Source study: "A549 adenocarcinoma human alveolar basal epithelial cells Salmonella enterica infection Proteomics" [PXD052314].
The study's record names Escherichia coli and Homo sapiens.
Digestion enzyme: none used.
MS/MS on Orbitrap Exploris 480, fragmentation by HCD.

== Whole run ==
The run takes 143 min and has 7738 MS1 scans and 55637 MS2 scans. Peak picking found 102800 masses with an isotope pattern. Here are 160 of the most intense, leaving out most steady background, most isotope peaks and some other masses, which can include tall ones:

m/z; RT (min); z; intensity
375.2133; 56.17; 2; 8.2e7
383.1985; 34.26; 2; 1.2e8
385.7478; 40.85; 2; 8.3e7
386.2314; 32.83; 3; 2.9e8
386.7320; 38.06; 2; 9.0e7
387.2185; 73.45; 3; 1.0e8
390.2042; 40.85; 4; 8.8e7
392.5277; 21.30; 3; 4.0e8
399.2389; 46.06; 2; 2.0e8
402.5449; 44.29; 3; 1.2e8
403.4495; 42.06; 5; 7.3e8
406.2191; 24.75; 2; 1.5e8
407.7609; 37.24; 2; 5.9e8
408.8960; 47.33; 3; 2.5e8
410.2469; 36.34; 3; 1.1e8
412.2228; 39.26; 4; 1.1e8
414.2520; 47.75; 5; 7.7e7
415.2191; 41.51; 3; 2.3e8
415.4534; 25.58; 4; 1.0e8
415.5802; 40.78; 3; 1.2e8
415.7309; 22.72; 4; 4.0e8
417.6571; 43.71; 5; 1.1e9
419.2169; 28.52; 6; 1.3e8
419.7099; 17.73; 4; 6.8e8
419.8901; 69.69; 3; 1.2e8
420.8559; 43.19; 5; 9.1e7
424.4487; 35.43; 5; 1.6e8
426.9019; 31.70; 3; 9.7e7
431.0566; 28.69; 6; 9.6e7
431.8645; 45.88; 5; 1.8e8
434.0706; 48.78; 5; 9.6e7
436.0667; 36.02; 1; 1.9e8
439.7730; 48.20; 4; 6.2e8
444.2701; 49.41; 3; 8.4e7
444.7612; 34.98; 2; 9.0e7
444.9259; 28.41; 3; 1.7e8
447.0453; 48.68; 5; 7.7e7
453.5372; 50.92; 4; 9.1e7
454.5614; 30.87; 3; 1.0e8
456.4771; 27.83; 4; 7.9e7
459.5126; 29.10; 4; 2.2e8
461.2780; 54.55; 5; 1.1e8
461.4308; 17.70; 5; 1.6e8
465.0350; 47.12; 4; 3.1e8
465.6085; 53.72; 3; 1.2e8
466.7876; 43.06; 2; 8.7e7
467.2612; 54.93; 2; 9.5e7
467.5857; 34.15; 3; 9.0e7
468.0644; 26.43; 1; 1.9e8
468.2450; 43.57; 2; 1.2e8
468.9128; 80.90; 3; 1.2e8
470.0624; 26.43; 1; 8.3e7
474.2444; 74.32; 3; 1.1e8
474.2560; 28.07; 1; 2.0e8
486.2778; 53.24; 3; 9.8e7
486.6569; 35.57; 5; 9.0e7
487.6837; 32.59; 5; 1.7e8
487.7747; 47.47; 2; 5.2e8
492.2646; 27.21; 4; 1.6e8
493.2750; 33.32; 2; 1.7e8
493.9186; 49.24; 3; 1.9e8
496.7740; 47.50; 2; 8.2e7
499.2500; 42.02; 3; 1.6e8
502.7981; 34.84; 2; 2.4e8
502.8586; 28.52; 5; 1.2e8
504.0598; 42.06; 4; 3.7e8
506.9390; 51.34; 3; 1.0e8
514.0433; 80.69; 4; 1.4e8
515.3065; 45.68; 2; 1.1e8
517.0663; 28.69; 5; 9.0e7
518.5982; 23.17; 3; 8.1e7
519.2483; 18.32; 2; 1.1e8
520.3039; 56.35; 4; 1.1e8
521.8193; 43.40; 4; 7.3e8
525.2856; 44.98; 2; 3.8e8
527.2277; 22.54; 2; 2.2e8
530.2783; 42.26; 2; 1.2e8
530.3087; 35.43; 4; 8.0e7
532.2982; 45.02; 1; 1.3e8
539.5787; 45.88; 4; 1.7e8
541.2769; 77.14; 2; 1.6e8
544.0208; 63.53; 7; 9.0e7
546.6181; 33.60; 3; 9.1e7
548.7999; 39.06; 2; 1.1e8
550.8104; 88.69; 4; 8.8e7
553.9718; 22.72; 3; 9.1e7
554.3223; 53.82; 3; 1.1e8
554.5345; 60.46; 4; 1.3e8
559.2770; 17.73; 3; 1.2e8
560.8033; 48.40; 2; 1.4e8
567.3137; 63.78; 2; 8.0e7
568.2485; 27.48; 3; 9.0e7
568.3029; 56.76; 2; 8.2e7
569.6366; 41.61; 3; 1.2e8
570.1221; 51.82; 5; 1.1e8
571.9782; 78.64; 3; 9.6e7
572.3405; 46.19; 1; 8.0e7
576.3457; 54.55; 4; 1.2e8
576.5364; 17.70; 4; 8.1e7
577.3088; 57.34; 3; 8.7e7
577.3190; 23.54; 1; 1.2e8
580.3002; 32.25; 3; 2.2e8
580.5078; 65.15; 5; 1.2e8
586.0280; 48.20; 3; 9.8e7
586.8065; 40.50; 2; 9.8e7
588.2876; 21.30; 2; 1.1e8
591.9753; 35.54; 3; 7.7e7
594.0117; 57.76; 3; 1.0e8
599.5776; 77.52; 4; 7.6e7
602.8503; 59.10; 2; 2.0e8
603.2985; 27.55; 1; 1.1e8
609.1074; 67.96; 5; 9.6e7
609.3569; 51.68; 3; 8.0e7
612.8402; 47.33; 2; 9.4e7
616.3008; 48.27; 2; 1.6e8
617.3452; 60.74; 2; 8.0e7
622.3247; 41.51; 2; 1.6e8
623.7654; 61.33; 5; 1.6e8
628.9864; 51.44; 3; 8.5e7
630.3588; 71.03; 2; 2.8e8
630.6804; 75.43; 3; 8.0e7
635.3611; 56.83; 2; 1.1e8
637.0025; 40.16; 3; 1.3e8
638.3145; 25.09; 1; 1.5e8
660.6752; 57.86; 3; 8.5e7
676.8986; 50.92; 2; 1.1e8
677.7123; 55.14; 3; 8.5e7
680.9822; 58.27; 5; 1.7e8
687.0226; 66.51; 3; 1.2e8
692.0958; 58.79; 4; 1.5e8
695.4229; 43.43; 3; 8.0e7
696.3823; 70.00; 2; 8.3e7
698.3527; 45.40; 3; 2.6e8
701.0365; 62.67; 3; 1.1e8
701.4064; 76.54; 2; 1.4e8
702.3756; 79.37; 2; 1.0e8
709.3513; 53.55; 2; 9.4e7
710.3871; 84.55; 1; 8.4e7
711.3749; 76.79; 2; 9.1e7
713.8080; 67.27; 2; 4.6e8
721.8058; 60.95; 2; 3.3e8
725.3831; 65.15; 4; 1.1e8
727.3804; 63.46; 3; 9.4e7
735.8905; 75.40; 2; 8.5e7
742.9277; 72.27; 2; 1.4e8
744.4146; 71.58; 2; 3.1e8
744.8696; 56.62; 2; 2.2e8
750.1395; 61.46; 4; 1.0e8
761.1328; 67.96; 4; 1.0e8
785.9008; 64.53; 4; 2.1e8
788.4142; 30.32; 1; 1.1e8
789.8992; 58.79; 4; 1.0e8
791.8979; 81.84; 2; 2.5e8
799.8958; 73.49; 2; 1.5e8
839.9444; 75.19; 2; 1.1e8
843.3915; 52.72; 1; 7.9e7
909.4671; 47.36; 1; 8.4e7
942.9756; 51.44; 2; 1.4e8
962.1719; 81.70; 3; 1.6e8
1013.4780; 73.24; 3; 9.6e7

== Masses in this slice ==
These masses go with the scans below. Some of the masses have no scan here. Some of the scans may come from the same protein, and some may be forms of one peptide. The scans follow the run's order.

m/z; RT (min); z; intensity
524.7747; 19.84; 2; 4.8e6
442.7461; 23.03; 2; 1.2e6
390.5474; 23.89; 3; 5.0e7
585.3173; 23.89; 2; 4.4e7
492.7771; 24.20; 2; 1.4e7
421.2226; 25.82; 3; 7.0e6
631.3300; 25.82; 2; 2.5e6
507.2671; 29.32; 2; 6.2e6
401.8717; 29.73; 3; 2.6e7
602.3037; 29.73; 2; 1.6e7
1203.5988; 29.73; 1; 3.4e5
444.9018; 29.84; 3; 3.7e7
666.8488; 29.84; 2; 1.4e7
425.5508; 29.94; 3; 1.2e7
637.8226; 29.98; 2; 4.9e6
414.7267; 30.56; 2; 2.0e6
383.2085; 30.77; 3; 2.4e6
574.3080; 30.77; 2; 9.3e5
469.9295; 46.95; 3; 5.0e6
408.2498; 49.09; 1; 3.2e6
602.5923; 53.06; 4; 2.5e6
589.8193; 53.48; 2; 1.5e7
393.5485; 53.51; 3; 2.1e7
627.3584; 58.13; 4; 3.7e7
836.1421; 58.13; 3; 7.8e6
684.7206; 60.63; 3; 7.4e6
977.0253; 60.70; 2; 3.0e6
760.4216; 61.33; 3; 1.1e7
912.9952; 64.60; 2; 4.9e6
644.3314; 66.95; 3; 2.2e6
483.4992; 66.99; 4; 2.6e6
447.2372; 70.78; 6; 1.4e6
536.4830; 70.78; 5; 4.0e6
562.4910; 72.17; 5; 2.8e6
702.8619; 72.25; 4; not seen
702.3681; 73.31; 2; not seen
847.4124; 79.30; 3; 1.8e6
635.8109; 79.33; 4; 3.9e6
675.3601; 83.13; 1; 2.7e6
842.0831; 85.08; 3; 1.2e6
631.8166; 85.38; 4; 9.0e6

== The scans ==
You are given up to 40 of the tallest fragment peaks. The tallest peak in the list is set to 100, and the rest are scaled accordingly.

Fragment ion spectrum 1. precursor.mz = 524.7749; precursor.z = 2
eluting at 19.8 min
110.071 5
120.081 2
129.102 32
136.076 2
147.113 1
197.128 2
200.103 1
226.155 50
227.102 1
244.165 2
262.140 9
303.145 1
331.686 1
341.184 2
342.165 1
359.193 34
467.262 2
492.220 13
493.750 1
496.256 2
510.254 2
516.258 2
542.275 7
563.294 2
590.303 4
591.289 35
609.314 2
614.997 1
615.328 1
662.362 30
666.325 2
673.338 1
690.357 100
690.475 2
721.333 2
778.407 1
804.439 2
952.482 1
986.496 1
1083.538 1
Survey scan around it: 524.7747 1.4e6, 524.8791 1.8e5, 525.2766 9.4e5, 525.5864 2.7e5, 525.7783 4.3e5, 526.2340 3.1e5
Annotated peaks: 690.357: b(6) | 226.155: internal PK | 591.289: b(5) | 359.193: y(3) | 662.362: a(6) | 492.220: b(4) | 262.140: y(2) | 197.128: internal VP | 136.076: Y immonium | 516.258: prec-NH3++ | 341.184: y(3)-H2O | 563.294: a(5) | 303.145: b(2)-NH3 | 342.165: y(3)-NH3
Leading candidate: YRGDVVPKD
Estimated confidence: 99%
Source protein: Tubulin alpha-1B chain (TUBA1B, P68363) (or a close relative)

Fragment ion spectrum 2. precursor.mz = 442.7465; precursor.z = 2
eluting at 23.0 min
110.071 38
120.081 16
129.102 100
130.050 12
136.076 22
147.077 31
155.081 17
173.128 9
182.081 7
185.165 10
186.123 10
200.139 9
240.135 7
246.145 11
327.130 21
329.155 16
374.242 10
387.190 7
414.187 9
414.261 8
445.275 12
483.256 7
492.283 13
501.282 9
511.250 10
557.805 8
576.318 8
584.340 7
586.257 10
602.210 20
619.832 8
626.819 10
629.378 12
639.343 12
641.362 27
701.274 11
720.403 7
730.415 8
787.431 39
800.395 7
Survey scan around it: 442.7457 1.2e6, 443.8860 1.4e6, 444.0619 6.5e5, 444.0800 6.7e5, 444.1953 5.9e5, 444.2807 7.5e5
Annotated peaks: 787.431: y(8) | 147.077: y(1) | 327.130: b(4) | 155.081: b(2) | 445.275: y(4) | 130.050: y(1)-NH3 | 639.343: b(7) | 246.145: y(2) | 374.242: y(3) | 511.250: b(6) | 730.415: y(7) | 483.256: a(6) | 720.403: b(8)-H2O
Leading candidate: PGGDLAKVQ
Estimated confidence: 99%
Source protein: Tubulin alpha-1B chain (TUBA1B, P68363) (or a close relative)

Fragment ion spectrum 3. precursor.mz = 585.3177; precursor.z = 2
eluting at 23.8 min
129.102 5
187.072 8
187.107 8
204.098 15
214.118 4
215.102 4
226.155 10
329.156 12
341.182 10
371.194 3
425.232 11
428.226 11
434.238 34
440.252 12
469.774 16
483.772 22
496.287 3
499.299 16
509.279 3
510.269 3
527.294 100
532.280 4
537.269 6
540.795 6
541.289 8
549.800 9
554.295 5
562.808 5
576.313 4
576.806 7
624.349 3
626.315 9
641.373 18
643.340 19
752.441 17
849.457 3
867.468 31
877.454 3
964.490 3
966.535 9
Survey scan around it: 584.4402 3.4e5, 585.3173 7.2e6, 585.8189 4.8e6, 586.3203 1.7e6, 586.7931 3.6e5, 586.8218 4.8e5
Annotated peaks: 527.294: b(5) | 434.238: b(8)++ | 867.468: b(8) | 483.772: b(9)++ | 643.340: y(6) | 752.441: b(7) | 499.299: a(5) | 204.098: y(2) | 329.156: b(3) | 440.252: internal VPKD | 428.226: b(4) | 425.232: b(8)-H2O++ | 226.155: internal PK | 341.182: internal PKD | 966.535: b(9) | 626.315: y(6)-NH3 | 187.072: y(2)-NH3 | 187.107: internal DV-CO | 576.806: prec-NH3++ | 540.795: b(10)++ | 554.295: internal PKDVN | 532.280: b(10)-NH3++ | 576.313: prec-H2O++ | 215.102: internal DV | 214.118: internal VN | 510.269: b(5)-NH3 | 849.457: b(8)-H2O | 371.194: internal GDVV | 509.279: b(5)-H2O | 624.349: b(6)
Leading candidate: RGDVVPKDVNA
Estimated confidence: 99%
Source protein: Tubulin alpha-1B chain (TUBA1B, P68363) (or a close relative)

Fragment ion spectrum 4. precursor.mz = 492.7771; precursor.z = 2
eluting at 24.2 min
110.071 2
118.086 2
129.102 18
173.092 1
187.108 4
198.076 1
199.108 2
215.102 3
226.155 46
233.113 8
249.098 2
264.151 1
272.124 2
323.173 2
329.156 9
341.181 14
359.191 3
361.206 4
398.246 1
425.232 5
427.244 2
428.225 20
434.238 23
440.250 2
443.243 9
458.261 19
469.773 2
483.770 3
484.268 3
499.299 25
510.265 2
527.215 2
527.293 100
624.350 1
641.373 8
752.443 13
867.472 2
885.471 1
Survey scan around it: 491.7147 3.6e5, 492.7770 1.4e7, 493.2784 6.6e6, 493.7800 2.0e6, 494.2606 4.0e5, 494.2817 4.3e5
Against scan 3, this peptide measures about 185.08 Da lighter. Recurring here: scan 3's b(3), b(4), b(5), b(6), b(7), b(8) and b(8)++. Shifted by that mass: scan 3's y(6) to 458.261 (y(4) here).
Annotated peaks: 527.293: b(5) | 226.155: internal PK | 499.299: a(5) | 434.238: b(8)++ | 428.225: b(4) | 458.261: y(4) | 341.181: internal PKD | 752.443: b(7) | 329.156: b(3) | 233.113: y(2) | 425.232: b(8)-H2O++ | 361.206: y(3) | 484.268: prec-NH3++ | 215.102: y(2)-H2O | 483.770: prec-H2O++ | 510.265: b(5)-NH3 | 272.124: internal GDV | 440.250: y(4)-H2O | 118.086: y(1) | 867.472: b(8) | 624.350: b(6) | 264.151: b(5)++
Leading candidate: RGDVVPKDV
Estimated confidence: 99%
Source protein: Tubulin alpha-1B chain (TUBA1B, P68363) (or a close relative)

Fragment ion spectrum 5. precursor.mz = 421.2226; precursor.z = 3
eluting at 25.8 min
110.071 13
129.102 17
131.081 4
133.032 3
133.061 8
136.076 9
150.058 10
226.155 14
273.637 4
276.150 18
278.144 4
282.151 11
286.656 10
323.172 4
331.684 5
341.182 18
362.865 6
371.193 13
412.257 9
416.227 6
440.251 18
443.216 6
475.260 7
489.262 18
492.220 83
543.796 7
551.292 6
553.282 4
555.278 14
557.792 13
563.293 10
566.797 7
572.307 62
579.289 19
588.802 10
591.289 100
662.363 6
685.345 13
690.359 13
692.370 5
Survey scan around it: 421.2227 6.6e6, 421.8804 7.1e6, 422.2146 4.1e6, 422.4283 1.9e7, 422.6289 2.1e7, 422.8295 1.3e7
Against scan 1, the neutral mass is about 213.11 Da heavier. Recurring here: that scan's b(4), b(5) and b(6). Shifted by that mass: that scan's y(2) to 475.260 (y(4) here), y(3) to 572.307 (y(5) here).
Annotated peaks: 591.289: b(5) | 492.220: b(4) | 572.307: y(5) | 440.251: internal VPKD | 341.182: internal PKD | 226.155: internal PK | 555.278: y(5)-NH3 | 371.193: internal GDVV | 690.359: b(6) | 286.656: y(5)++ | 563.293: a(5) | 136.076: Y immonium | 133.061: y(1) | 475.260: y(4) | 662.363: a(6) | 278.144: y(5)-NH3++
Leading candidate: YRGDVVPKDVN
Estimated confidence: 99%
Source protein: Tubulin alpha-1B chain (TUBA1B, P68363) (or a close relative)
Another precursor seems to contribute: SARTYLERHM [z=3] - 150.058: y(1) | 416.227: b(4) | 579.289: b(5) | 685.345: y(5) | 692.370: b(6)

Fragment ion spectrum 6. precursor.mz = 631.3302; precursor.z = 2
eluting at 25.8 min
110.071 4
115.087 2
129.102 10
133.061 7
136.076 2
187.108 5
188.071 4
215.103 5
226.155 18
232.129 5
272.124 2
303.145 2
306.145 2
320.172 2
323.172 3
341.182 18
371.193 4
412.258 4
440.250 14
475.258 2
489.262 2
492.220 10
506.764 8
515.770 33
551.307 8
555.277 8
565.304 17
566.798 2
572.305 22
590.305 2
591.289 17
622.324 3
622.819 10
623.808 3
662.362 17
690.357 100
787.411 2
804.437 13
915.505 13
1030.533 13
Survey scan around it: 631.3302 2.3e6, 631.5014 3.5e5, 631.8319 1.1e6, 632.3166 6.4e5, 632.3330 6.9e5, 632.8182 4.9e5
The same neutral mass as scan 5, at another charge and at about the same time. Recurring here: scan 5's b(4), b(5), b(6), y(1) and y(5).
Annotated peaks: 690.357: b(6) | 515.770: b(9)++ | 572.305: y(5) | 226.155: internal PK | 341.182: internal PKD | 662.362: a(6) | 591.289: b(5) | 565.304: b(10)++ | 440.250: internal VPKD | 1030.533: b(9) | 915.505: b(8) | 492.220: b(4) | 622.819: prec-NH3++ | 506.764: b(9)-H2O++ | 555.277: y(5)-NH3 | 133.061: y(1) | 232.129: y(2) | 215.103: y(2)-NH3 | 371.193: internal GDVV | 622.324: prec-H2O++ | 136.076: Y immonium | 303.145: b(2)-NH3 | 272.124: internal GDV | 320.172: b(2) | 787.411: b(7)
Leading candidate: YRGDVVPKDVN
Estimated confidence: 99%
Source protein: Tubulin alpha-1B chain (TUBA1B, P68363) (or a close relative)

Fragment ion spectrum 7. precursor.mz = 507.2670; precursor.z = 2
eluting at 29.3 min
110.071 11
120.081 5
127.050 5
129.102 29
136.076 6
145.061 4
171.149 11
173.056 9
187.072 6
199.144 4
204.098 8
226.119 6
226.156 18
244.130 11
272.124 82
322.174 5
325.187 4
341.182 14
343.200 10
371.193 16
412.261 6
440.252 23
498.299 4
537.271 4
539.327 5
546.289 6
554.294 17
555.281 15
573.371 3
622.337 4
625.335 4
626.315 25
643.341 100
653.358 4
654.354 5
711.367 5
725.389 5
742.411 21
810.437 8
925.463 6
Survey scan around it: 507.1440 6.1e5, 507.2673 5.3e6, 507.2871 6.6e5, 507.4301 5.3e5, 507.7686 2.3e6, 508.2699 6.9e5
Against scan 3, this peptide measures about 156.10 Da lighter. Shared peaks include that scan's y(2) and y(6). Shifted by that mass: that scan's b(3) to 173.056 (b(2) here), b(4) to 272.124 (b(3) here), b(5) to 371.193 (b(4) here), b(8) to 711.367 (b(7) here), b(9) to 810.437 (b(8) here).
Annotated peaks: 643.341: y(6) | 272.124: b(3) | 626.315: y(6)-NH3 | 440.252: internal VPKD | 742.411: y(7) | 226.156: internal PK | 554.294: internal PKDVN | 371.193: b(4) | 341.182: internal PKD | 244.130: a(3) | 171.149: internal VV-CO | 343.200: a(4) | 173.056: b(2) | 810.437: b(8) | 204.098: y(2) | 546.289: y(5) | 187.072: y(2)-NH3 | 711.367: b(7) | 725.389: y(7)-NH3 | 322.174: y(6)++ | 199.144: internal VV | 625.335: y(6)-H2O | 145.061: a(2)
Leading candidate: GDVVPKDVNA
Estimated confidence: 99%
Source protein: Tubulin alpha-1B chain (TUBA1B, P68363) (or a close relative)

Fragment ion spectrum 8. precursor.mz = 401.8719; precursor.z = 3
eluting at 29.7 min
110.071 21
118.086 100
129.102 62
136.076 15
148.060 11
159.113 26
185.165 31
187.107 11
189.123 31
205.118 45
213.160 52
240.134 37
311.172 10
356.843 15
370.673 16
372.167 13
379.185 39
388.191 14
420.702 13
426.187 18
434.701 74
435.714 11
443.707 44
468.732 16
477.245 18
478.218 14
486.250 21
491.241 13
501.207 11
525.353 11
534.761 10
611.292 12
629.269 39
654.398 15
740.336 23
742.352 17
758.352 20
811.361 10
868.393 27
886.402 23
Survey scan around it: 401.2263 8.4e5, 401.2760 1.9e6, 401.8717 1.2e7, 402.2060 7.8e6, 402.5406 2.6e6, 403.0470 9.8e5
Annotated peaks: 118.086: y(1) | 434.701: b(7)-H2O++ | 205.118: y(2) | 443.707: b(7)++ | 240.134: b(2)-H2O | 868.393: b(7)-H2O | 740.336: b(6)-H2O | 886.402: b(7) | 110.071: H immonium | 758.352: b(6) | 370.673: b(6)-H2O++ | 136.076: Y immonium | 372.167: internal AYH | 491.241: b(8)-H2O++ | 611.292: b(5)-H2O | 501.207: internal AYHE | 187.107: y(2)-H2O | 311.172: b(3)-H2O | 534.761: b(9)-H2O++
Leading candidate: EKAYHEQLSV
Estimated confidence: 90%
Source protein: Tubulin alpha-1B chain (TUBA1B, P68363) (or a close relative)

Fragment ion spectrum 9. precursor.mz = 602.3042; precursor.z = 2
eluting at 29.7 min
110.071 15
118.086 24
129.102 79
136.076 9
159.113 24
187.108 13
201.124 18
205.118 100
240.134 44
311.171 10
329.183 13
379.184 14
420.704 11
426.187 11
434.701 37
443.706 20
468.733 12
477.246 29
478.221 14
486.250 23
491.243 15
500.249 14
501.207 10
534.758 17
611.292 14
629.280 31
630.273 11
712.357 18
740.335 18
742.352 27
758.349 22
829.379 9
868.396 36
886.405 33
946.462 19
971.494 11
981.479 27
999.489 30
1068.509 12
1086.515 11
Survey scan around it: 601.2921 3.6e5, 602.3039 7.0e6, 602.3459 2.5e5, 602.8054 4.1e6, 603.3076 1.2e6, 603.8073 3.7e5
Same neutral mass as scan 8, at another charge and at about the same time. Recurring here: scan 8's b(6), b(7), b(7)++, y(1) and y(2).
Annotated peaks: 205.118: y(2) | 240.134: b(2)-H2O | 434.701: b(7)-H2O++ | 868.396: b(7)-H2O | 886.405: b(7) | 999.489: b(8) | 981.479: b(8)-H2O | 118.086: y(1) | 758.349: b(6) | 443.706: b(7)++ | 946.462: y(8) | 201.124: internal LS | 740.335: b(6)-H2O | 712.357: y(6) | 534.758: b(9)-H2O++ | 491.243: b(8)-H2O++ | 110.071: H immonium | 500.249: b(8)++ | 611.292: b(5)-H2O | 329.183: b(3) | 187.108: y(2)-H2O | 1068.509: b(9)-H2O | 1086.515: b(9) | 971.494: a(8) | 501.207: internal AYHE | 311.171: b(3)-H2O | 136.076: Y immonium
Leading candidate: EKAYHEQLSV
Estimated confidence: 99%
Source protein: Tubulin alpha-1B chain (TUBA1B, P68363) (or a close relative)

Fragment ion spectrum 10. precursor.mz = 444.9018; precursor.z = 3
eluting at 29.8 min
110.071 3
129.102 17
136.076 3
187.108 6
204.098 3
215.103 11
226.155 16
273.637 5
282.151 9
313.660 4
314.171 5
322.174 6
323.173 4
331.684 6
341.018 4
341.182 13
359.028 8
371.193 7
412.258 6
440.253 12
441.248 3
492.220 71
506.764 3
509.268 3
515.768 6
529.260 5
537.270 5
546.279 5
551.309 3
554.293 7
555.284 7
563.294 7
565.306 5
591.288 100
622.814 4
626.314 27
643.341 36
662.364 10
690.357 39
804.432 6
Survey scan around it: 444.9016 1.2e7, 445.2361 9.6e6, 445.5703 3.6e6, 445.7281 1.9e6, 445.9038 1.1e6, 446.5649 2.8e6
Against scan 5, this peptide measures about 71.04 Da heavier. The peaks in common include scan 5's b(4), b(5) and b(6). Moved by the same mass, divided by the ion's charge: that scan's y(1) to 204.098 (y(2) here), y(5) to 643.341 (y(6) here), y(5)++ to 322.174 (y(6)++ here).
Annotated peaks: 591.288: b(5) | 492.220: b(4) | 690.357: b(6) | 643.341: y(6) | 626.314: y(6)-NH3 | 226.155: internal PK | 341.182: internal PKD | 440.253: internal VPKD | 215.103: internal DV | 662.364: a(6) | 554.293: internal PKDVN | 563.294: a(5) | 371.193: internal GDVV | 515.768: b(9)++ | 187.108: internal DV-CO | 322.174: y(6)++ | 529.260: y(5)-NH3 | 565.306: b(10)++ | 314.171: internal DVV | 313.660: y(6)-NH3++ | 506.764: b(9)-H2O++ | 204.098: y(2) | 136.076: Y immonium
Leading candidate: YRGDVVPKDVNA
Estimated confidence: 99%
Source protein: Tubulin alpha-1B chain (TUBA1B, P68363) (or a close relative)

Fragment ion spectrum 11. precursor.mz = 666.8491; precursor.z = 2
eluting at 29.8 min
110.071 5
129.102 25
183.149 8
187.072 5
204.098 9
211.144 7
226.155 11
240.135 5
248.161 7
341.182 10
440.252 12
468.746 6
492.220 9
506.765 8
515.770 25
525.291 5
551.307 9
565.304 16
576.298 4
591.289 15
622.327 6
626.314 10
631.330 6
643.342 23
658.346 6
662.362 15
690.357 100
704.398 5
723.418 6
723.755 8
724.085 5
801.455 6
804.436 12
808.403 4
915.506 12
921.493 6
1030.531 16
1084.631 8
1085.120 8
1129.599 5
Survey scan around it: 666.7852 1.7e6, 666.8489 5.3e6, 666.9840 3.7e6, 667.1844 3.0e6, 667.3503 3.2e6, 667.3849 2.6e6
The same neutral mass as scan 10, at another charge and at about the same time. The peaks in common include that scan's b(4), b(5), b(6), b(9)++, b(10)++, y(2) and y(6).
Annotated peaks: 690.357: b(6) | 515.770: b(9)++ | 643.342: y(6) | 1030.531: b(9) | 565.304: b(10)++ | 591.289: b(5) | 662.362: a(6) | 440.252: internal VPKD | 915.506: b(8) | 226.155: internal PK | 341.182: internal PKD | 626.314: y(6)-NH3 | 492.220: b(4) | 204.098: y(2) | 506.765: b(9)-H2O++ | 622.327: b(11)++ | 1129.599: b(10) | 187.072: y(2)-NH3
Leading candidate: YRGDVVPKDVNA
Estimated confidence: 99%
Source protein: Tubulin alpha-1B chain (TUBA1B, P68363) (or a close relative)

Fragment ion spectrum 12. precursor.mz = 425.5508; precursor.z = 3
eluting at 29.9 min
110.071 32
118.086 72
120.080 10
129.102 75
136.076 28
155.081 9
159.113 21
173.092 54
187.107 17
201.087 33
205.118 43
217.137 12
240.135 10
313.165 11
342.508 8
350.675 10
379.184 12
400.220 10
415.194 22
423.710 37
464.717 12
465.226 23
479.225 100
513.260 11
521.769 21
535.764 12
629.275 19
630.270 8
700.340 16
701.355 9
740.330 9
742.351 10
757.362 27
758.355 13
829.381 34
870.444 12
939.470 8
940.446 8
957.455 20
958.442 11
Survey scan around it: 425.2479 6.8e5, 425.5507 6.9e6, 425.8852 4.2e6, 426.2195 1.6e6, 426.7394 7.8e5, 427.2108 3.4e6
Compared with scan 8, this peptide measures about 71.04 Da heavier. Shared peaks include that scan's y(1) and y(2). Moved by the same mass, divided by the ion's charge: that scan's b(6) to 829.381 (b(7) here), b(7) to 957.455 (b(8) here), b(7)++ to 479.225 (b(8)++ here).
Annotated peaks: 479.225: b(8)++ | 118.086: y(1) | 173.092: a(2) | 205.118: y(2) | 829.381: b(7) | 201.087: b(2) | 110.071: H immonium | 136.076: Y immonium | 465.226: y(8)-NH3++ | 415.194: b(7)++ | 957.455: b(8) | 187.107: y(2)-H2O | 700.340: b(6) | 535.764: b(9)++ | 350.675: b(6)++ | 400.220: b(4)
Leading candidate: AEKAYHEQLSV
Estimated confidence: 99%
Source protein: Tubulin alpha-1B chain (TUBA1B, P68363) (or a close relative)

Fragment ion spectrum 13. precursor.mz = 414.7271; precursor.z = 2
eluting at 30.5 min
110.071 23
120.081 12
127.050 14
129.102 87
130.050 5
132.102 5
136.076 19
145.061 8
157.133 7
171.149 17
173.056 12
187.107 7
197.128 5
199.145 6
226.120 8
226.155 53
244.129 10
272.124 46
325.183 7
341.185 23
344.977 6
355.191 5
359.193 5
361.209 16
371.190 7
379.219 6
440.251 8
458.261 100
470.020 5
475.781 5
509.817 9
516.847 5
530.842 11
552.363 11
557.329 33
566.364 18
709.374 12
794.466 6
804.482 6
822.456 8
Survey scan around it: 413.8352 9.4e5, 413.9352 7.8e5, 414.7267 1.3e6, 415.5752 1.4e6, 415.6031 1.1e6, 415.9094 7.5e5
Compared with scan 4, this peptide measures about 156.10 Da lighter. Shared peaks include that scan's y(3) and y(4). Shifted by that mass: scan 4's b(3) to 173.056 (b(2) here), b(4) to 272.124 (b(3) here), b(5) to 371.190 (b(4) here).
Annotated peaks: 458.261: y(4) | 272.124: b(3) | 557.329: y(5) | 341.185: internal PKD | 361.209: y(3) | 173.056: b(2) | 244.129: a(3) | 440.251: y(4)-H2O | 145.061: a(2) | 371.190: b(4)
Leading candidate: GDVVPKDV
Estimated confidence: 99%
Source protein: Tubulin alpha-1B chain (TUBA1B, P68363) (or a close relative)

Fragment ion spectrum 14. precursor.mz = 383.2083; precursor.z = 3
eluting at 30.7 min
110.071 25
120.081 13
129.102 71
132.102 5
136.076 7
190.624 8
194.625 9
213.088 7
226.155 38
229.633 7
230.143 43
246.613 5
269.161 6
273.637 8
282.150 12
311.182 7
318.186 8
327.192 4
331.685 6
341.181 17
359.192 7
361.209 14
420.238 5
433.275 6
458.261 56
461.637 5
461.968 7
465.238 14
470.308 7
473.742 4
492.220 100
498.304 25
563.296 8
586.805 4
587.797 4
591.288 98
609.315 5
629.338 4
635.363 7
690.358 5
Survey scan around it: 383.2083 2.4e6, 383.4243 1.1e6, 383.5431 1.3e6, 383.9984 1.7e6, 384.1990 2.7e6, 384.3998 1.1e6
Compared with scan 1, the neutral mass is about 99.07 Da heavier. Shared peaks include scan 1's b(4), b(5) and b(6). Moved by the same mass: scan 1's y(2) to 361.209 (y(3) here), y(3) to 458.261 (y(4) here).
Annotated peaks: 492.220: b(4) | 591.288: b(5) | 458.261: y(4) | 226.155: internal PK | 341.181: internal PKD | 361.209: y(3) | 563.296: a(5) | 229.633: y(4)++ | 136.076: Y immonium | 690.358: b(6) | 246.613: b(4)++
Leading candidate: YRGDVVPKDV
Estimated confidence: 90%
Source protein: Tubulin alpha-1B chain (TUBA1B, P68363) (or a close relative)

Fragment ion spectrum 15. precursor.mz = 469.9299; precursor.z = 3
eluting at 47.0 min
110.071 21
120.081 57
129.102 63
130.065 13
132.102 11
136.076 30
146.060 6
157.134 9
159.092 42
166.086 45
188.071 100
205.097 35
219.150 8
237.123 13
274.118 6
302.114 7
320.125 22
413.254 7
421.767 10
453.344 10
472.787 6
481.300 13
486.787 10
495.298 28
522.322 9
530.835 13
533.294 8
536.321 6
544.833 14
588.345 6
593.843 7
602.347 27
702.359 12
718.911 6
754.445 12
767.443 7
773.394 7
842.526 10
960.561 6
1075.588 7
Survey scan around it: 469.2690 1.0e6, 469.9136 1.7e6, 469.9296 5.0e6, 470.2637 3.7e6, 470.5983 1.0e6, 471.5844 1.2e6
Annotated peaks: 120.081: F immonium | 159.092: W immonium | 205.097: y(1) | 495.298: b(8)++ | 602.347: b(10)++ | 320.125: y(2) | 544.833: b(9)++ | 421.767: b(7)++ | 486.787: b(8)-NH3++ | 842.526: b(7) | 413.254: b(7)-NH3++ | 302.114: y(2)-H2O | 536.321: b(9)-NH3++
Leading candidate: KTKRSIQFVDW
Estimated confidence: 90%
Source protein: Tubulin alpha-1B chain (TUBA1B, P68363) (or a close relative)

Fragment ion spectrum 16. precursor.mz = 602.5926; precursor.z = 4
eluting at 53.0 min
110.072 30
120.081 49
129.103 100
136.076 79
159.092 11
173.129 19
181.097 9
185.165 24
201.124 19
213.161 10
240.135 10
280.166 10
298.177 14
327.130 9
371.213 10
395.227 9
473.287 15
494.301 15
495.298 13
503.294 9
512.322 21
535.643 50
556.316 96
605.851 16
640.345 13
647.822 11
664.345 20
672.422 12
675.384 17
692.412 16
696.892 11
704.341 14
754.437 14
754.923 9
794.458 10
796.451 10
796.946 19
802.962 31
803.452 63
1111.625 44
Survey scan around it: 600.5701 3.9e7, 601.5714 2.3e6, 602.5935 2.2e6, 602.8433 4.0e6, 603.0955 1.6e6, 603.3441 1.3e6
Annotated peaks: 556.316: y(11)++ | 136.076: Y immonium | 803.452: b(7) | 535.643: y(16)+++ | 1111.625: y(11) | 802.962: y(16)++ | 512.322: b(5) | 173.129: internal TV-CO | 201.124: internal TV | 675.384: b(6) | 605.851: y(12)++ | 494.301: internal PPTVV | 473.287: y(4) | 754.437: y(15)++ | 298.177: internal PTV | 495.298: b(5)-NH3 | 672.422: y(6) | 794.458: y(16)-NH3++ | 280.166: internal PTV-H2O | 371.213: y(11)+++ | 395.227: internal PPTV | 503.294: y(15)+++ | 327.130: internal PGGD
Leading candidate: KVGINYQPPTVVPGGDLAKVQRA
Estimated confidence: 90%
Source protein: Tubulin alpha-1B chain (TUBA1B, P68363) (or a close relative)

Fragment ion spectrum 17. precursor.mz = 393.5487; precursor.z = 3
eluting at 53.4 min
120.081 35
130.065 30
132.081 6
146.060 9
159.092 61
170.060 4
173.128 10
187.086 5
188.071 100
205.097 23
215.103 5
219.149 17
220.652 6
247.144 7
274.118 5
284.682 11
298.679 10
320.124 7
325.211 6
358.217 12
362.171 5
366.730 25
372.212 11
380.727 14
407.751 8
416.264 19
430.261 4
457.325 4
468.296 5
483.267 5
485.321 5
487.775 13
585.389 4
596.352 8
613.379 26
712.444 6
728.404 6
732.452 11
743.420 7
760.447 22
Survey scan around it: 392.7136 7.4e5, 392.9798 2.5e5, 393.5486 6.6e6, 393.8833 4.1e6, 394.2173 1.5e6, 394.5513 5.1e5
Compared with scan 15, the neutral mass is about 229.14 Da lighter. The peaks in common include scan 15's y(1) and y(2). Shifted by that mass, divided by the ion's charge: scan 15's b(7) to 613.379 (b(5) here), b(8)++ to 380.727 (b(6)++ here), b(9)++ to 430.261 (b(7)++ here), b(10)++ to 487.775 (b(8)++ here).
Annotated peaks: 159.092: W immonium | 120.081: F immonium | 613.379: b(5) | 205.097: y(1) | 760.447: b(6) | 219.149: internal FV-CO | 380.727: b(6)++ | 487.775: b(8)++ | 372.212: b(6)-NH3++ | 732.452: a(6) | 298.679: b(5)-NH3++ | 596.352: b(5)-NH3 | 320.124: y(2) | 743.420: b(6)-NH3 | 247.144: internal FV | 362.171: internal FVD | 485.321: b(4) | 187.086: y(1)-H2O | 468.296: b(4)-NH3 | 215.103: internal VD | 457.325: a(4) | 430.261: b(7)++
Leading candidate: KRSIQFVDW
Estimated confidence: 99%
Source protein: Tubulin alpha-1B chain (TUBA1B, P68363) (or a close relative)

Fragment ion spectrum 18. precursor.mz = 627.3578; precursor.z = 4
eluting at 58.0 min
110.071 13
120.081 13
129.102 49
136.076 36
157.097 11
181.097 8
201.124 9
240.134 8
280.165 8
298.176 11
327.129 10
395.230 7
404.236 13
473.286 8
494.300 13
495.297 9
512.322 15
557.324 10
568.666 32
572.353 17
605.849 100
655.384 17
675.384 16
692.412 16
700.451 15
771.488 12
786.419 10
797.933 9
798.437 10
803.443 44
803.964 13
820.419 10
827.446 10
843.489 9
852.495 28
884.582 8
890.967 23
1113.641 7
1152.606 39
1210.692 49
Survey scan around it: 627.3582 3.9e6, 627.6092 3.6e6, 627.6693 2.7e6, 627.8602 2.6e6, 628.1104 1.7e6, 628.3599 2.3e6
Relative to scan 16, the neutral mass is about 99.06 Da heavier. Recurring here: scan 16's b(5), b(6) and b(7). Shifted by that mass, divided by the ion's charge: that scan's y(4) to 572.353 (y(5) here), y(6) to 771.488 (y(7) here), y(11) to 1210.692 (y(12) here), y(11)++ to 605.849 (y(12)++ here), y(11)+++ to 404.236 (y(12)+++ here).
Annotated peaks: 605.849: y(12)++ | 129.102: internal VG-CO | 1210.692: y(12) | 803.443: b(7) | 136.076: Y immonium | 568.666: y(17)+++ | 852.495: y(17)++ | 572.353: y(5) | 655.384: y(13)++ | 675.384: b(6) | 700.451: y(6) | 512.322: b(5) | 494.300: internal PPTVV | 404.236: y(12)+++ | 803.964: y(16)++ | 771.488: y(7) | 157.097: internal VG | 298.176: internal PTV | 786.419: b(7)-NH3 | 557.324: y(11)++ | 327.129: internal PGGD | 201.124: internal TV | 843.489: y(17)-H2O++ | 495.297: b(5)-NH3 | 473.286: y(4) | 280.165: internal PTV-H2O | 395.230: internal PPTV | 1113.641: y(11)
Leading candidate: KVGINYQPPTVVPGGDLAKVQRAV
Estimated confidence: 99%
Source protein: Tubulin alpha-1B chain (TUBA1B, P68363) (or a close relative)

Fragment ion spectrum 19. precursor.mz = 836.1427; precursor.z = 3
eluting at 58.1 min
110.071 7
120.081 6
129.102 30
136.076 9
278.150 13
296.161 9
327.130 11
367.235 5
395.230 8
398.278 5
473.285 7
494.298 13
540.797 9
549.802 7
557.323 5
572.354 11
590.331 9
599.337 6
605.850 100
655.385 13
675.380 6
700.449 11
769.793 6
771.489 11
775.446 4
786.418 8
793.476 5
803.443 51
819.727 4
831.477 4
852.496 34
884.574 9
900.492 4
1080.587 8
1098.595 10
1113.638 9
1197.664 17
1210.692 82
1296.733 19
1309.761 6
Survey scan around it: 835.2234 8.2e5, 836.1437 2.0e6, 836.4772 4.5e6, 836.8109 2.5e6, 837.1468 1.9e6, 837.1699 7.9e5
The same neutral mass as scan 18, in a different charge state and at about the same time. Recurring here: that scan's y(6), y(7), y(11), y(11)++, y(12), y(12)++, y(13)++ and y(17)++.
Annotated peaks: 605.850: y(12)++ | 1210.692: y(12) | 803.443: b(7) | 852.496: y(17)++ | 1296.733: b(12) | 1197.664: b(11) | 494.298: internal PPTVV | 278.150: internal PPT-H2O | 655.385: y(13)++ | 771.489: y(7) | 700.449: y(6) | 572.354: y(5) | 327.130: internal PGGD | 1098.595: b(10) | 590.331: b(11)-H2O++ | 884.574: y(8) | 296.161: internal PPT | 540.797: b(10)-H2O++ | 1113.638: y(11) | 136.076: Y immonium | 395.230: internal PPTV | 1080.587: b(10)-H2O | 786.418: b(7)-NH3 | 549.802: b(10)++ | 473.285: y(4) | 675.380: b(6) | 1309.761: y(13) | 599.337: b(11)++ | 398.278: b(4) | 557.323: y(11)++ | 775.446: a(7) | 900.492: b(8)
Leading candidate: KVGINYQPPTVVPGGDLAKVQRAV
Estimated confidence: 99%
Source protein: Tubulin alpha-1B chain (TUBA1B, P68363) (or a close relative)

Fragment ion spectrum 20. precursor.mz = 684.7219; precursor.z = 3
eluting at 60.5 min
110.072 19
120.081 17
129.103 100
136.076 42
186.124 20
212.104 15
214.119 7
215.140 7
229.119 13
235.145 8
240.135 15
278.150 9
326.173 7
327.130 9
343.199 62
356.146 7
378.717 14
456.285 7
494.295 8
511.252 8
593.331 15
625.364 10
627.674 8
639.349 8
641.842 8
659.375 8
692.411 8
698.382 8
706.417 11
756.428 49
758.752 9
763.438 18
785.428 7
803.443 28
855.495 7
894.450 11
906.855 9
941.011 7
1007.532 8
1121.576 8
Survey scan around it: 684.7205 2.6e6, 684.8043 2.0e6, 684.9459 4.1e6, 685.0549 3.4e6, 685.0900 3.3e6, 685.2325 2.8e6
Relative to scan 16, this peptide measures about 355.20 Da lighter. The peaks in common include scan 16's b(7). Shifted by that mass, divided by the ion's charge: that scan's y(11) to 756.428 (y(8) here), y(11)++ to 378.717 (y(8)++ here), y(16)++ to 625.364 (y(13)++ here).
Annotated peaks: 756.428: y(8) | 136.076: Y immonium | 803.443: b(7) | 212.104: internal PGG | 378.717: y(8)++ | 625.364: y(13)++ | 327.130: internal PGGD | 494.295: internal PPTVV | 511.252: internal PGGDLA | 659.375: y(7) | 785.428: b(7)-H2O | 855.495: y(9)
Leading candidate: KVGINYQPPTVVPGGDLAKV
Estimated confidence: 60%
Alternatives: other (40%)
Source protein: Tubulin alpha-1B chain (TUBA1B, P68363) (or a close relative), if the peptide is right

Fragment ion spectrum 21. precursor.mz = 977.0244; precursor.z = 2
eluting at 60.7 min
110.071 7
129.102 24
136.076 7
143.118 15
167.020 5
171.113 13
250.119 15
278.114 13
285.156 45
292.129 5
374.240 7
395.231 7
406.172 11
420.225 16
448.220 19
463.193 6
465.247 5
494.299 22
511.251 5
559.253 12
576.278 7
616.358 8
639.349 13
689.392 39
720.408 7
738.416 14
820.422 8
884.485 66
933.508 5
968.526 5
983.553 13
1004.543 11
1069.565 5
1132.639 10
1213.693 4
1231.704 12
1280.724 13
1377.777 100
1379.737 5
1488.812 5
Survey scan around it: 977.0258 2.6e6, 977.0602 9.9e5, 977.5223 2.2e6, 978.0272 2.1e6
Annotated peaks: 1377.777: y(14) | 884.485: y(9) | 285.156: b(3) | 689.392: y(14)++ | 494.299: internal PPTVV | 448.220: b(4) | 420.225: a(4) | 250.119: internal NY-CO | 143.118: a(2) | 171.113: b(2) | 983.553: y(10) | 1280.724: y(13) | 278.114: internal NY | 559.253: b(5)-NH3 | 406.172: internal NYQ | 136.076: Y immonium | 576.278: b(5) | 374.240: y(3) | 395.231: internal PPTV | 292.129: internal YQ | 1488.812: y(15)-NH3 | 1069.565: b(10) | 511.251: internal PGGDLA
Leading candidate: GINYQPPTVVPGGDLAKVQ
Estimated confidence: 90%
Source protein: Tubulin alpha-1B chain (TUBA1B, P68363) (or a close relative)

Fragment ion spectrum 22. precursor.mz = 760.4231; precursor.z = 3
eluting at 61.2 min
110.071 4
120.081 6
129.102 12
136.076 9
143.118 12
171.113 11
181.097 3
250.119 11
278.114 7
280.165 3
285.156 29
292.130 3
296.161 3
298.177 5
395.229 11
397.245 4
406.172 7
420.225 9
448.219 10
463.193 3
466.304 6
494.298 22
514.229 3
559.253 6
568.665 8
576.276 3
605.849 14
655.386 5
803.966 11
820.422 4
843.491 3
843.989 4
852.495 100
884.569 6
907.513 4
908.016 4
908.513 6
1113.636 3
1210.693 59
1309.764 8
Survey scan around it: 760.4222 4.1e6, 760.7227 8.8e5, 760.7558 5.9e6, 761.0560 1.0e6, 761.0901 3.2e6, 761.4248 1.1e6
Against scan 18, the neutral mass is about 227.15 Da lighter. Shared peaks include scan 18's y(11), y(12), y(12)++, y(13)++, y(16)++ and y(17)++. Shifted by that mass: scan 18's b(6) to 448.219 (b(4) here), b(7) to 576.276 (b(5) here).
Annotated peaks: 852.495: y(17)++ | 1210.693: y(12) | 285.156: b(3) | 494.298: internal PPTVV | 605.849: y(12)++ | 143.118: a(2) | 395.229: internal PPTV | 171.113: b(2) | 250.119: internal NY-CO | 803.966: y(16)++ | 448.219: b(4) | 420.225: a(4) | 136.076: Y immonium | 1309.764: y(13) | 278.114: internal NY | 406.172: internal NYQ | 559.253: b(5)-NH3 | 908.513: y(18)-NH3++ 13C | 884.569: y(8) | 655.386: y(13)++ | 298.177: internal PTV | 908.016: y(18)-NH3++ | 843.989: y(17)-NH3++ | 397.245: internal PTVV | 907.513: y(18)-H2O++ | 292.130: internal YQ | 296.161: internal PPT | 576.276: b(5) | 843.491: y(17)-H2O++ | 280.165: internal PTV-H2O | 1113.636: y(11)
Leading candidate: GINYQPPTVVPGGDLAKVQRAV
Estimated confidence: 90%
Source protein: Tubulin alpha-1B chain (TUBA1B, P68363) (or a close relative)

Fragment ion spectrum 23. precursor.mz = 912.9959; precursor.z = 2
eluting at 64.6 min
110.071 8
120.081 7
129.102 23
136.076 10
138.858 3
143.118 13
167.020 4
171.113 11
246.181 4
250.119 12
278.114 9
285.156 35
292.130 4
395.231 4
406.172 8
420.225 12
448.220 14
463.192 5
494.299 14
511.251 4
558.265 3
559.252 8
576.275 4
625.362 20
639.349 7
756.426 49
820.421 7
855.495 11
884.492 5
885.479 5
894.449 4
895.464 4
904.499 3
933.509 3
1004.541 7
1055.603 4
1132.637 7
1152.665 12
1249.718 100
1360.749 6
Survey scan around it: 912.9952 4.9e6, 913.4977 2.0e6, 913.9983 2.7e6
Relative to scan 21, the neutral mass is about 128.06 Da lighter. The peaks in common include scan 21's b(2), b(3), b(4) and b(5). Shifted by that mass: that scan's y(3) to 246.181 (y(2) here), y(9) to 756.426 (y(8) here), y(10) to 855.495 (y(9) here), y(13) to 1152.665 (y(12) here), y(14) to 1249.718 (y(13) here).
Annotated peaks: 1249.718: y(13) | 756.426: y(8) | 285.156: b(3) | 625.362: y(13)++ | 494.299: internal PPTVV | 448.220: b(4) | 143.118: a(2) | 420.225: a(4) | 1152.665: y(12) | 250.119: internal NY-CO | 171.113: b(2) | 855.495: y(9) | 136.076: Y immonium | 278.114: internal NY | 559.252: b(5)-NH3 | 406.172: internal NYQ | 1360.749: y(14)-NH3 | 884.492: y(17)++ | 511.251: internal PGGDLA | 395.231: internal PPTV | 292.130: internal YQ | 576.275: b(5) | 1055.603: y(11) | 246.181: y(2) | 558.265: b(5)-H2O
Leading candidate: GINYQPPTVVPGGDLAKV
Estimated confidence: 99%
Source protein: Tubulin alpha-1B chain (TUBA1B, P68363) (or a close relative)

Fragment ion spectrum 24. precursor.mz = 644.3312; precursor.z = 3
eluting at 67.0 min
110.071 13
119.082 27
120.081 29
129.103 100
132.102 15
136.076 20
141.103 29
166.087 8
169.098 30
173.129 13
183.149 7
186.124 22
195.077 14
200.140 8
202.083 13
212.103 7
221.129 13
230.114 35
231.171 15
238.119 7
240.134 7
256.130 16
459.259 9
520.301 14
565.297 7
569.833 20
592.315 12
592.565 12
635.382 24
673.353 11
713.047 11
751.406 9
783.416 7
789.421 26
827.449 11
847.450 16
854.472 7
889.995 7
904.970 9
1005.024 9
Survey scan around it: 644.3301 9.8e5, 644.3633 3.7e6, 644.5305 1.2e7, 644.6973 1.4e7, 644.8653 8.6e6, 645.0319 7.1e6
Annotated peaks: 120.081: F immonium | 110.071: H immonium | 202.083: b(2) | 166.087: y(1)
Leading candidate: SNTTAIAEAWARLDHKF
Estimated confidence: 60%
Alternatives: other (40%)
Source protein: Tubulin alpha-1B chain (TUBA1B, P68363) (or a close relative), if the peptide is right

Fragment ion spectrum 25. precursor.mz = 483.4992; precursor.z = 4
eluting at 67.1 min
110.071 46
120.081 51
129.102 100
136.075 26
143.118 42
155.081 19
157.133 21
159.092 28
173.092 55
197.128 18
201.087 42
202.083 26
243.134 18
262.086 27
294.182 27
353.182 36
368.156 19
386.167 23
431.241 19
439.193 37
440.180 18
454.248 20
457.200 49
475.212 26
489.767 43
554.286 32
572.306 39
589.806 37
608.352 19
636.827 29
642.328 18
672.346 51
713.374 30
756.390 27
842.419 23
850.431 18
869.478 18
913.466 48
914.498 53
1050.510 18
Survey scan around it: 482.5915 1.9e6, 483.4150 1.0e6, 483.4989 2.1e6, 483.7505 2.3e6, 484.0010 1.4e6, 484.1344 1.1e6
Annotated peaks: 120.081: F immonium | 672.346: y(11)++ | 457.200: b(5)-H2O | 913.466: y(16)-H2O++ | 110.071: H immonium | 572.306: y(9)++ | 636.827: b(12)++ | 159.092: W immonium | 294.182: y(2) | 202.083: b(2) | 475.212: b(5) | 386.167: b(4)-H2O | 431.241: y(3) | 642.328: y(5)-NH3
Leading candidate: SNTTAIAEAWARLDHKF
Estimated confidence: 90%
Source protein: Tubulin alpha-1B chain (TUBA1B, P68363) (or a close relative)

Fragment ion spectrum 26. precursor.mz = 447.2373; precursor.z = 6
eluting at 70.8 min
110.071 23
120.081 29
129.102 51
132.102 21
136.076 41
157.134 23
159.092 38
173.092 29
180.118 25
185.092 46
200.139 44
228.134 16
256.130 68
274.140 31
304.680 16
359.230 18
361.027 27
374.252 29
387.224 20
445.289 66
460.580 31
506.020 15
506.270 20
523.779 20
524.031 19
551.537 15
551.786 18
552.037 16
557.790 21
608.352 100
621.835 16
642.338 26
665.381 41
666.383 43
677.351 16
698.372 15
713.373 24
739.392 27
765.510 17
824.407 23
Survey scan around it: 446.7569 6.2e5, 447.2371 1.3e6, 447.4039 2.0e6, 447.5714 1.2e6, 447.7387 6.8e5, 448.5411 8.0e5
Annotated peaks: 608.352: y(5) | 256.130: b(3)-H2O | 445.289: y(4) | 185.092: b(2)-H2O | 200.139: internal AK | 136.076: Y immonium | 159.092: W immonium | 460.580: y(11)+++ | 274.140: b(3) | 173.092: internal TA | 374.252: y(3) | 120.081: F immonium | 739.392: y(6) | 110.071: H immonium | 557.790: y(9)++ | 387.224: b(4) | 359.230: a(4) | 621.835: y(10)++ | 304.680: y(5)++
Leading candidate: TTAIAEAWARLDHKFDLMYAKRA
Estimated confidence: 90%
Source protein: Tubulin alpha-1B chain (TUBA1B, P68363) (or a close relative)

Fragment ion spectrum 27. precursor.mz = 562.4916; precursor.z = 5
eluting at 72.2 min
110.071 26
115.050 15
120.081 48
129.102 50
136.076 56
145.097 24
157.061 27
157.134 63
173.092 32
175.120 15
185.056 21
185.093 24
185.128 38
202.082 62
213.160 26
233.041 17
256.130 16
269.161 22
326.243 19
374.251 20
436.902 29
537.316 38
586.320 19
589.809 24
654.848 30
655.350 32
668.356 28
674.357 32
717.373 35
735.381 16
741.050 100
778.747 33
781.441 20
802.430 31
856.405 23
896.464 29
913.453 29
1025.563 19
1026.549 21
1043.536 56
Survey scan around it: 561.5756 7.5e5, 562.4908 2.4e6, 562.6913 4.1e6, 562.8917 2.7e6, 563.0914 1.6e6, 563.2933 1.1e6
Annotated peaks: 741.050: y(18)+++ | 157.134: internal AI-CO | 202.082: b(2) | 1043.536: y(8) | 136.076: Y immonium | 120.081: F immonium | 185.128: internal AI | 537.316: y(4) | 717.373: y(17)+++ | 778.747: y(19)+++ | 655.350: y(10)++ 13C | 173.092: internal TA | 674.357: y(16)+++ | 802.430: y(20)+++ | 654.848: y(10)++ | 436.902: y(10)+++ | 896.464: y(7) | 668.356: y(5) | 110.071: H immonium | 145.097: internal TA-CO | 269.161: y(4)++ | 185.056: b(2)-NH3 | 781.441: y(6) | 374.251: y(3) | 586.320: y(9)++ | 175.120: y(1)
Leading candidate: SNTTAIAEAWARLDHKFDLMYAKR
Estimated confidence: 99%
Source protein: Tubulin alpha-1B chain (TUBA1B, P68363) (or a close relative)

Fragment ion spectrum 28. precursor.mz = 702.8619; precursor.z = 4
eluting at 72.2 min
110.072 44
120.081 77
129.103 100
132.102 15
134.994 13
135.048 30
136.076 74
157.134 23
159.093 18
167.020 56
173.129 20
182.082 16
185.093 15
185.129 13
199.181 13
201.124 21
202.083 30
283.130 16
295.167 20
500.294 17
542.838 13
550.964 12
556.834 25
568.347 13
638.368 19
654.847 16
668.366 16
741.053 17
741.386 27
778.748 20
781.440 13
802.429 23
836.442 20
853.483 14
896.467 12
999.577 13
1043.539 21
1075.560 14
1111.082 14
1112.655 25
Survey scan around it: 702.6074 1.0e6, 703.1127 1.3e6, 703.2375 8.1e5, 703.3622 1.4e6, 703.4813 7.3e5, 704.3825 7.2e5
Same neutral mass as scan 27, in a different charge state and at about the same time. Recurring here: scan 27's y(5), y(6), y(7), y(8), y(10)++, y(18)+++, y(19)+++ and y(20)+++.
Annotated peaks: 120.081: F immonium | 136.076: Y immonium | 110.072: H immonium | 202.083: b(2) | 741.386: y(18)+++ 13C | 802.429: y(20)+++ | 157.134: internal AI-CO | 1043.539: y(8) | 778.748: y(19)+++ | 159.093: W immonium | 741.053: y(18)+++ | 654.847: y(10)++ | 668.366: y(5) | 1111.082: y(18)++ | 1075.560: y(17)++ | 185.129: internal AI | 781.440: y(6) | 896.467: y(7)
Leading candidate: SNTTAIAEAWARLDHKFDLMYAKR
Estimated confidence: 90%
Source protein: Tubulin alpha-1B chain (TUBA1B, P68363) (or a close relative)

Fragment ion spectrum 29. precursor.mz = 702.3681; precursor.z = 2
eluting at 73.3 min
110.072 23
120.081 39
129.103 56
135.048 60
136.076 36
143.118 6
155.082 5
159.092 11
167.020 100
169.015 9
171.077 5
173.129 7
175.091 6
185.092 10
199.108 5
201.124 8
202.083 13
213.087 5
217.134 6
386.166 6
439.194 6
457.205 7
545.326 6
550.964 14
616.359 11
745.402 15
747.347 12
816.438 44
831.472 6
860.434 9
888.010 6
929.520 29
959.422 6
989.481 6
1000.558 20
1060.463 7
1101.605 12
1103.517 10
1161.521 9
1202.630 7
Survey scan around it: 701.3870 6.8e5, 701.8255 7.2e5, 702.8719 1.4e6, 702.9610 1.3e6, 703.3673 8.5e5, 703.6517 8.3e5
Annotated peaks: 816.438: y(7) | 929.520: y(8) | 1000.558: y(9) | 745.402: y(6) | 202.083: b(2) | 1101.605: y(10) | 616.359: y(5) | 159.092: W immonium | 457.205: b(5)-H2O | 545.326: y(4) | 386.166: b(4)-H2O
Leading candidate: SNTTAIAEAWARL
Estimated confidence: 99%
Source protein: Tubulin alpha-1B chain (TUBA1B, P68363) (or a close relative)

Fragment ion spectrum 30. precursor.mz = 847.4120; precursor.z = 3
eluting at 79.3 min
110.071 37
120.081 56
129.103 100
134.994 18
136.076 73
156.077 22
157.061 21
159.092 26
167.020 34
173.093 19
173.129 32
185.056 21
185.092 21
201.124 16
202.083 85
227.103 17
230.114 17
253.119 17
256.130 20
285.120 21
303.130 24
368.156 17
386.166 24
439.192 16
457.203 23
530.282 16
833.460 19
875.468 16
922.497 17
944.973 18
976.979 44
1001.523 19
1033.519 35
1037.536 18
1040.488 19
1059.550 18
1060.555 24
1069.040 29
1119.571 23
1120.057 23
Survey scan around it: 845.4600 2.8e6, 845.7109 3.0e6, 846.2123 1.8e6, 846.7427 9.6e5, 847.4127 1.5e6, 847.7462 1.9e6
Relative to scan 25, this peptide measures about 609.25 Da heavier. Shared peaks include scan 25's b(2). Moved by the same mass, divided by the ion's charge: scan 25's y(3) to 1040.488 (y(8) here), y(11)++ to 976.979 (y(16)++ here).
Annotated peaks: 202.083: b(2) | 136.076: Y immonium | 120.081: F immonium | 976.979: y(16)++ | 110.071: H immonium | 1033.519: y(17)++ | 1069.040: y(18)++ | 159.092: W immonium | 386.166: b(4)-H2O | 303.130: b(3) | 1119.571: y(19)++ | 457.203: b(5)-H2O | 185.056: b(2)-NH3 | 285.120: b(3)-H2O | 1001.523: y(17)-CH4SO++ | 173.093: internal TA | 1040.488: y(8) | 944.973: y(16)-CH4SO++ | 253.119: y(2)
Leading candidate: SNTTAIAEAWARLDHKFDLM(+15.99)YA
Estimated confidence: 90%
Source protein: Tubulin alpha-1B chain (TUBA1B, P68363) (or a close relative)

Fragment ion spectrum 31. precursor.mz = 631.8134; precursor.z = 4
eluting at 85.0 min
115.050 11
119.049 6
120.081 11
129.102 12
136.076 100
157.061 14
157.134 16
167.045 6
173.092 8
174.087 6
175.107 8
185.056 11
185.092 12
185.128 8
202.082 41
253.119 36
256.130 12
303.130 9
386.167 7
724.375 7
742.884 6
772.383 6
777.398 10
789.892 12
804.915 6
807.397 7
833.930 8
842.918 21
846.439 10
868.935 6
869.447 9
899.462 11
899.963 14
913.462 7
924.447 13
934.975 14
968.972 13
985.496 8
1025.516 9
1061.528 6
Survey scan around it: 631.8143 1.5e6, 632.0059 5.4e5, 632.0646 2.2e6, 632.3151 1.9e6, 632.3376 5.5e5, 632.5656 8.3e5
Against scan 30, the neutral mass is about 15.99 Da lighter. Shared peaks include that scan's b(2), b(3) and y(2). Moved by the same mass, divided by the ion's charge: that scan's y(16)++ to 968.972, y(17)++ to 1025.516.
Annotated peaks: 136.076: Y immonium | 202.082: b(2) | 253.119: y(2) | 157.134: internal AI-CO | 924.447: y(15)-H2O++ | 968.972: y(16)++ | 185.056: b(2)-NH3 | 120.081: F immonium | 303.130: b(3) | 1025.516: y(17)++ | 185.128: internal AI | 173.092: internal TA | 386.167: b(4)-H2O | 174.087: a(2) | 868.935: y(14)++
Leading candidate: SNTTAIAEAWARLDHKFDLMYA
Estimated confidence: 90%
Source protein: Tubulin alpha-1B chain (TUBA1B, P68363) (or a close relative)

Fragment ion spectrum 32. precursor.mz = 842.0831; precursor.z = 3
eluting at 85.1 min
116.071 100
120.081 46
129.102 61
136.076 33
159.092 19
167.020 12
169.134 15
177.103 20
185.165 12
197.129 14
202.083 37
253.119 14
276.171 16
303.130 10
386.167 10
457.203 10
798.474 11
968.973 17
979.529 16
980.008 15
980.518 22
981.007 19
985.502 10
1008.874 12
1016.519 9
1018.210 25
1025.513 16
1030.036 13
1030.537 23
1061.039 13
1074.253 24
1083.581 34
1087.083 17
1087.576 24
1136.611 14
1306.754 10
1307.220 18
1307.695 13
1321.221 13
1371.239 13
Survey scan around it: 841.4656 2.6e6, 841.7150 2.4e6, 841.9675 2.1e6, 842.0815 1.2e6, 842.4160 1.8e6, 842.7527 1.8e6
Same neutral mass as scan 31, at another charge and at about the same time. Shared peaks include scan 31's b(2), b(3), y(2), y(16)++ and y(17)++.
Annotated peaks: 120.081: F immonium | 202.083: b(2) | 136.076: Y immonium | 159.092: W immonium | 968.973: y(16)++ | 1025.513: y(17)++ | 253.119: y(2) | 1061.039: y(18)++ | 303.130: b(3) | 386.167: b(4)-H2O | 457.203: b(5)-H2O | 1016.519: y(17)-H2O++
Leading candidate: SNTTAIAEAWARLDHKFDLMYA
Estimated confidence: 90%
Source protein: Tubulin alpha-1B chain (TUBA1B, P68363) (or a close relative)

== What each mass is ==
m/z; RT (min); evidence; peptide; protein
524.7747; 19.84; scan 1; YRGDVVPKD; TUBA1B (or a close relative)
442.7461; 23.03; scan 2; PGGDLAKVQ; TUBA1B (or a close relative)
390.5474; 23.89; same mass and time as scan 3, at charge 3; RGDVVPKDVNA; TUBA1B (or a close relative)
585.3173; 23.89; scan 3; RGDVVPKDVNA; TUBA1B (or a close relative)
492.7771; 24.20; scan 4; RGDVVPKDV; TUBA1B (or a close relative)
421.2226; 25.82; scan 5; YRGDVVPKDVN; TUBA1B (or a close relative)
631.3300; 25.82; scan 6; YRGDVVPKDVN; TUBA1B (or a close relative)
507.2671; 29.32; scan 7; GDVVPKDVNA; TUBA1B (or a close relative)
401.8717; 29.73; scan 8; EKAYHEQLSV; TUBA1B (or a close relative)
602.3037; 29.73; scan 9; EKAYHEQLSV; TUBA1B (or a close relative)
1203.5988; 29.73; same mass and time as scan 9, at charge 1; EKAYHEQLSV; TUBA1B (or a close relative)
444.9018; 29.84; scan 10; YRGDVVPKDVNA; TUBA1B (or a close relative)
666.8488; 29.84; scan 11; YRGDVVPKDVNA; TUBA1B (or a close relative)
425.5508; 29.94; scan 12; AEKAYHEQLSV; TUBA1B (or a close relative)
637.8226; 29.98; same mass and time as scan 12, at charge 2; AEKAYHEQLSV; TUBA1B (or a close relative)
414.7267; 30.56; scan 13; GDVVPKDV; TUBA1B (or a close relative)
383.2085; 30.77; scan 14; YRGDVVPKDV; TUBA1B (or a close relative)
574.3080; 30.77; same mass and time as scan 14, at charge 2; YRGDVVPKDV; TUBA1B (or a close relative)
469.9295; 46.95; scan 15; KTKRSIQFVDW; TUBA1B (or a close relative)
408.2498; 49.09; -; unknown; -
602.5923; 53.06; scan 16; KVGINYQPPTVVPGGDLAKVQRA; TUBA1B (or a close relative)
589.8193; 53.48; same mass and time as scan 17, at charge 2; KRSIQFVDW; TUBA1B (or a close relative)
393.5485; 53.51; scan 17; KRSIQFVDW; TUBA1B (or a close relative)
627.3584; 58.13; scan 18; KVGINYQPPTVVPGGDLAKVQRAV; TUBA1B (or a close relative)
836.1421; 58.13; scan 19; KVGINYQPPTVVPGGDLAKVQRAV; TUBA1B (or a close relative)
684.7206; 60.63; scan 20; KVGINYQPPTVVPGGDLAKV (uncertain); TUBA1B (or a close relative), if the peptide is right
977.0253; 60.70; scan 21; GINYQPPTVVPGGDLAKVQ; TUBA1B (or a close relative)
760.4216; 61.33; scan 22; GINYQPPTVVPGGDLAKVQRAV; TUBA1B (or a close relative)
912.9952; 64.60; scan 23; GINYQPPTVVPGGDLAKV; TUBA1B (or a close relative)
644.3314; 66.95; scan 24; SNTTAIAEAWARLDHKF (uncertain); TUBA1B (or a close relative), if the peptide is right
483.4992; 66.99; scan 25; SNTTAIAEAWARLDHKF; TUBA1B (or a close relative)
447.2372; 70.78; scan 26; TTAIAEAWARLDHKFDLMYAKRA; TUBA1B (or a close relative)
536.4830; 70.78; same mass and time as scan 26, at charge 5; TTAIAEAWARLDHKFDLMYAKRA; TUBA1B (or a close relative)
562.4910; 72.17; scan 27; SNTTAIAEAWARLDHKFDLMYAKR; TUBA1B (or a close relative)
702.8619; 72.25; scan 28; SNTTAIAEAWARLDHKFDLMYAKR; TUBA1B (or a close relative)
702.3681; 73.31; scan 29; SNTTAIAEAWARL; TUBA1B (or a close relative)
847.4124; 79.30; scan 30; SNTTAIAEAWARLDHKFDLM(+15.99)YA; TUBA1B (or a close relative)
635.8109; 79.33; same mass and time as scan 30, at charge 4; SNTTAIAEAWARLDHKFDLM(+15.99)YA; TUBA1B (or a close relative)
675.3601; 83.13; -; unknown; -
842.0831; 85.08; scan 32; SNTTAIAEAWARLDHKFDLMYA; TUBA1B (or a close relative)
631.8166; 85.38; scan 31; SNTTAIAEAWARLDHKFDLMYA; TUBA1B (or a close relative)

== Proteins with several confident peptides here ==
- Scans 1, 2, 3, 4, 5, 6, 7, 8, 9, 10, 11, 12, 13, 14, 15, 16, 17, 18, 19, 21, 22, 23, 25, 26, 27, 28, 29, 30, 31 and 32: 23 peptides of Tubulin alpha-1B chain (TUBA1B, P68363). These scans cover residues 278-288, 319-330, 336-346, 352-375 and 379-403 of its 451 residues. Each could also come from a close relative. Scans 20 and 24 may belong here too.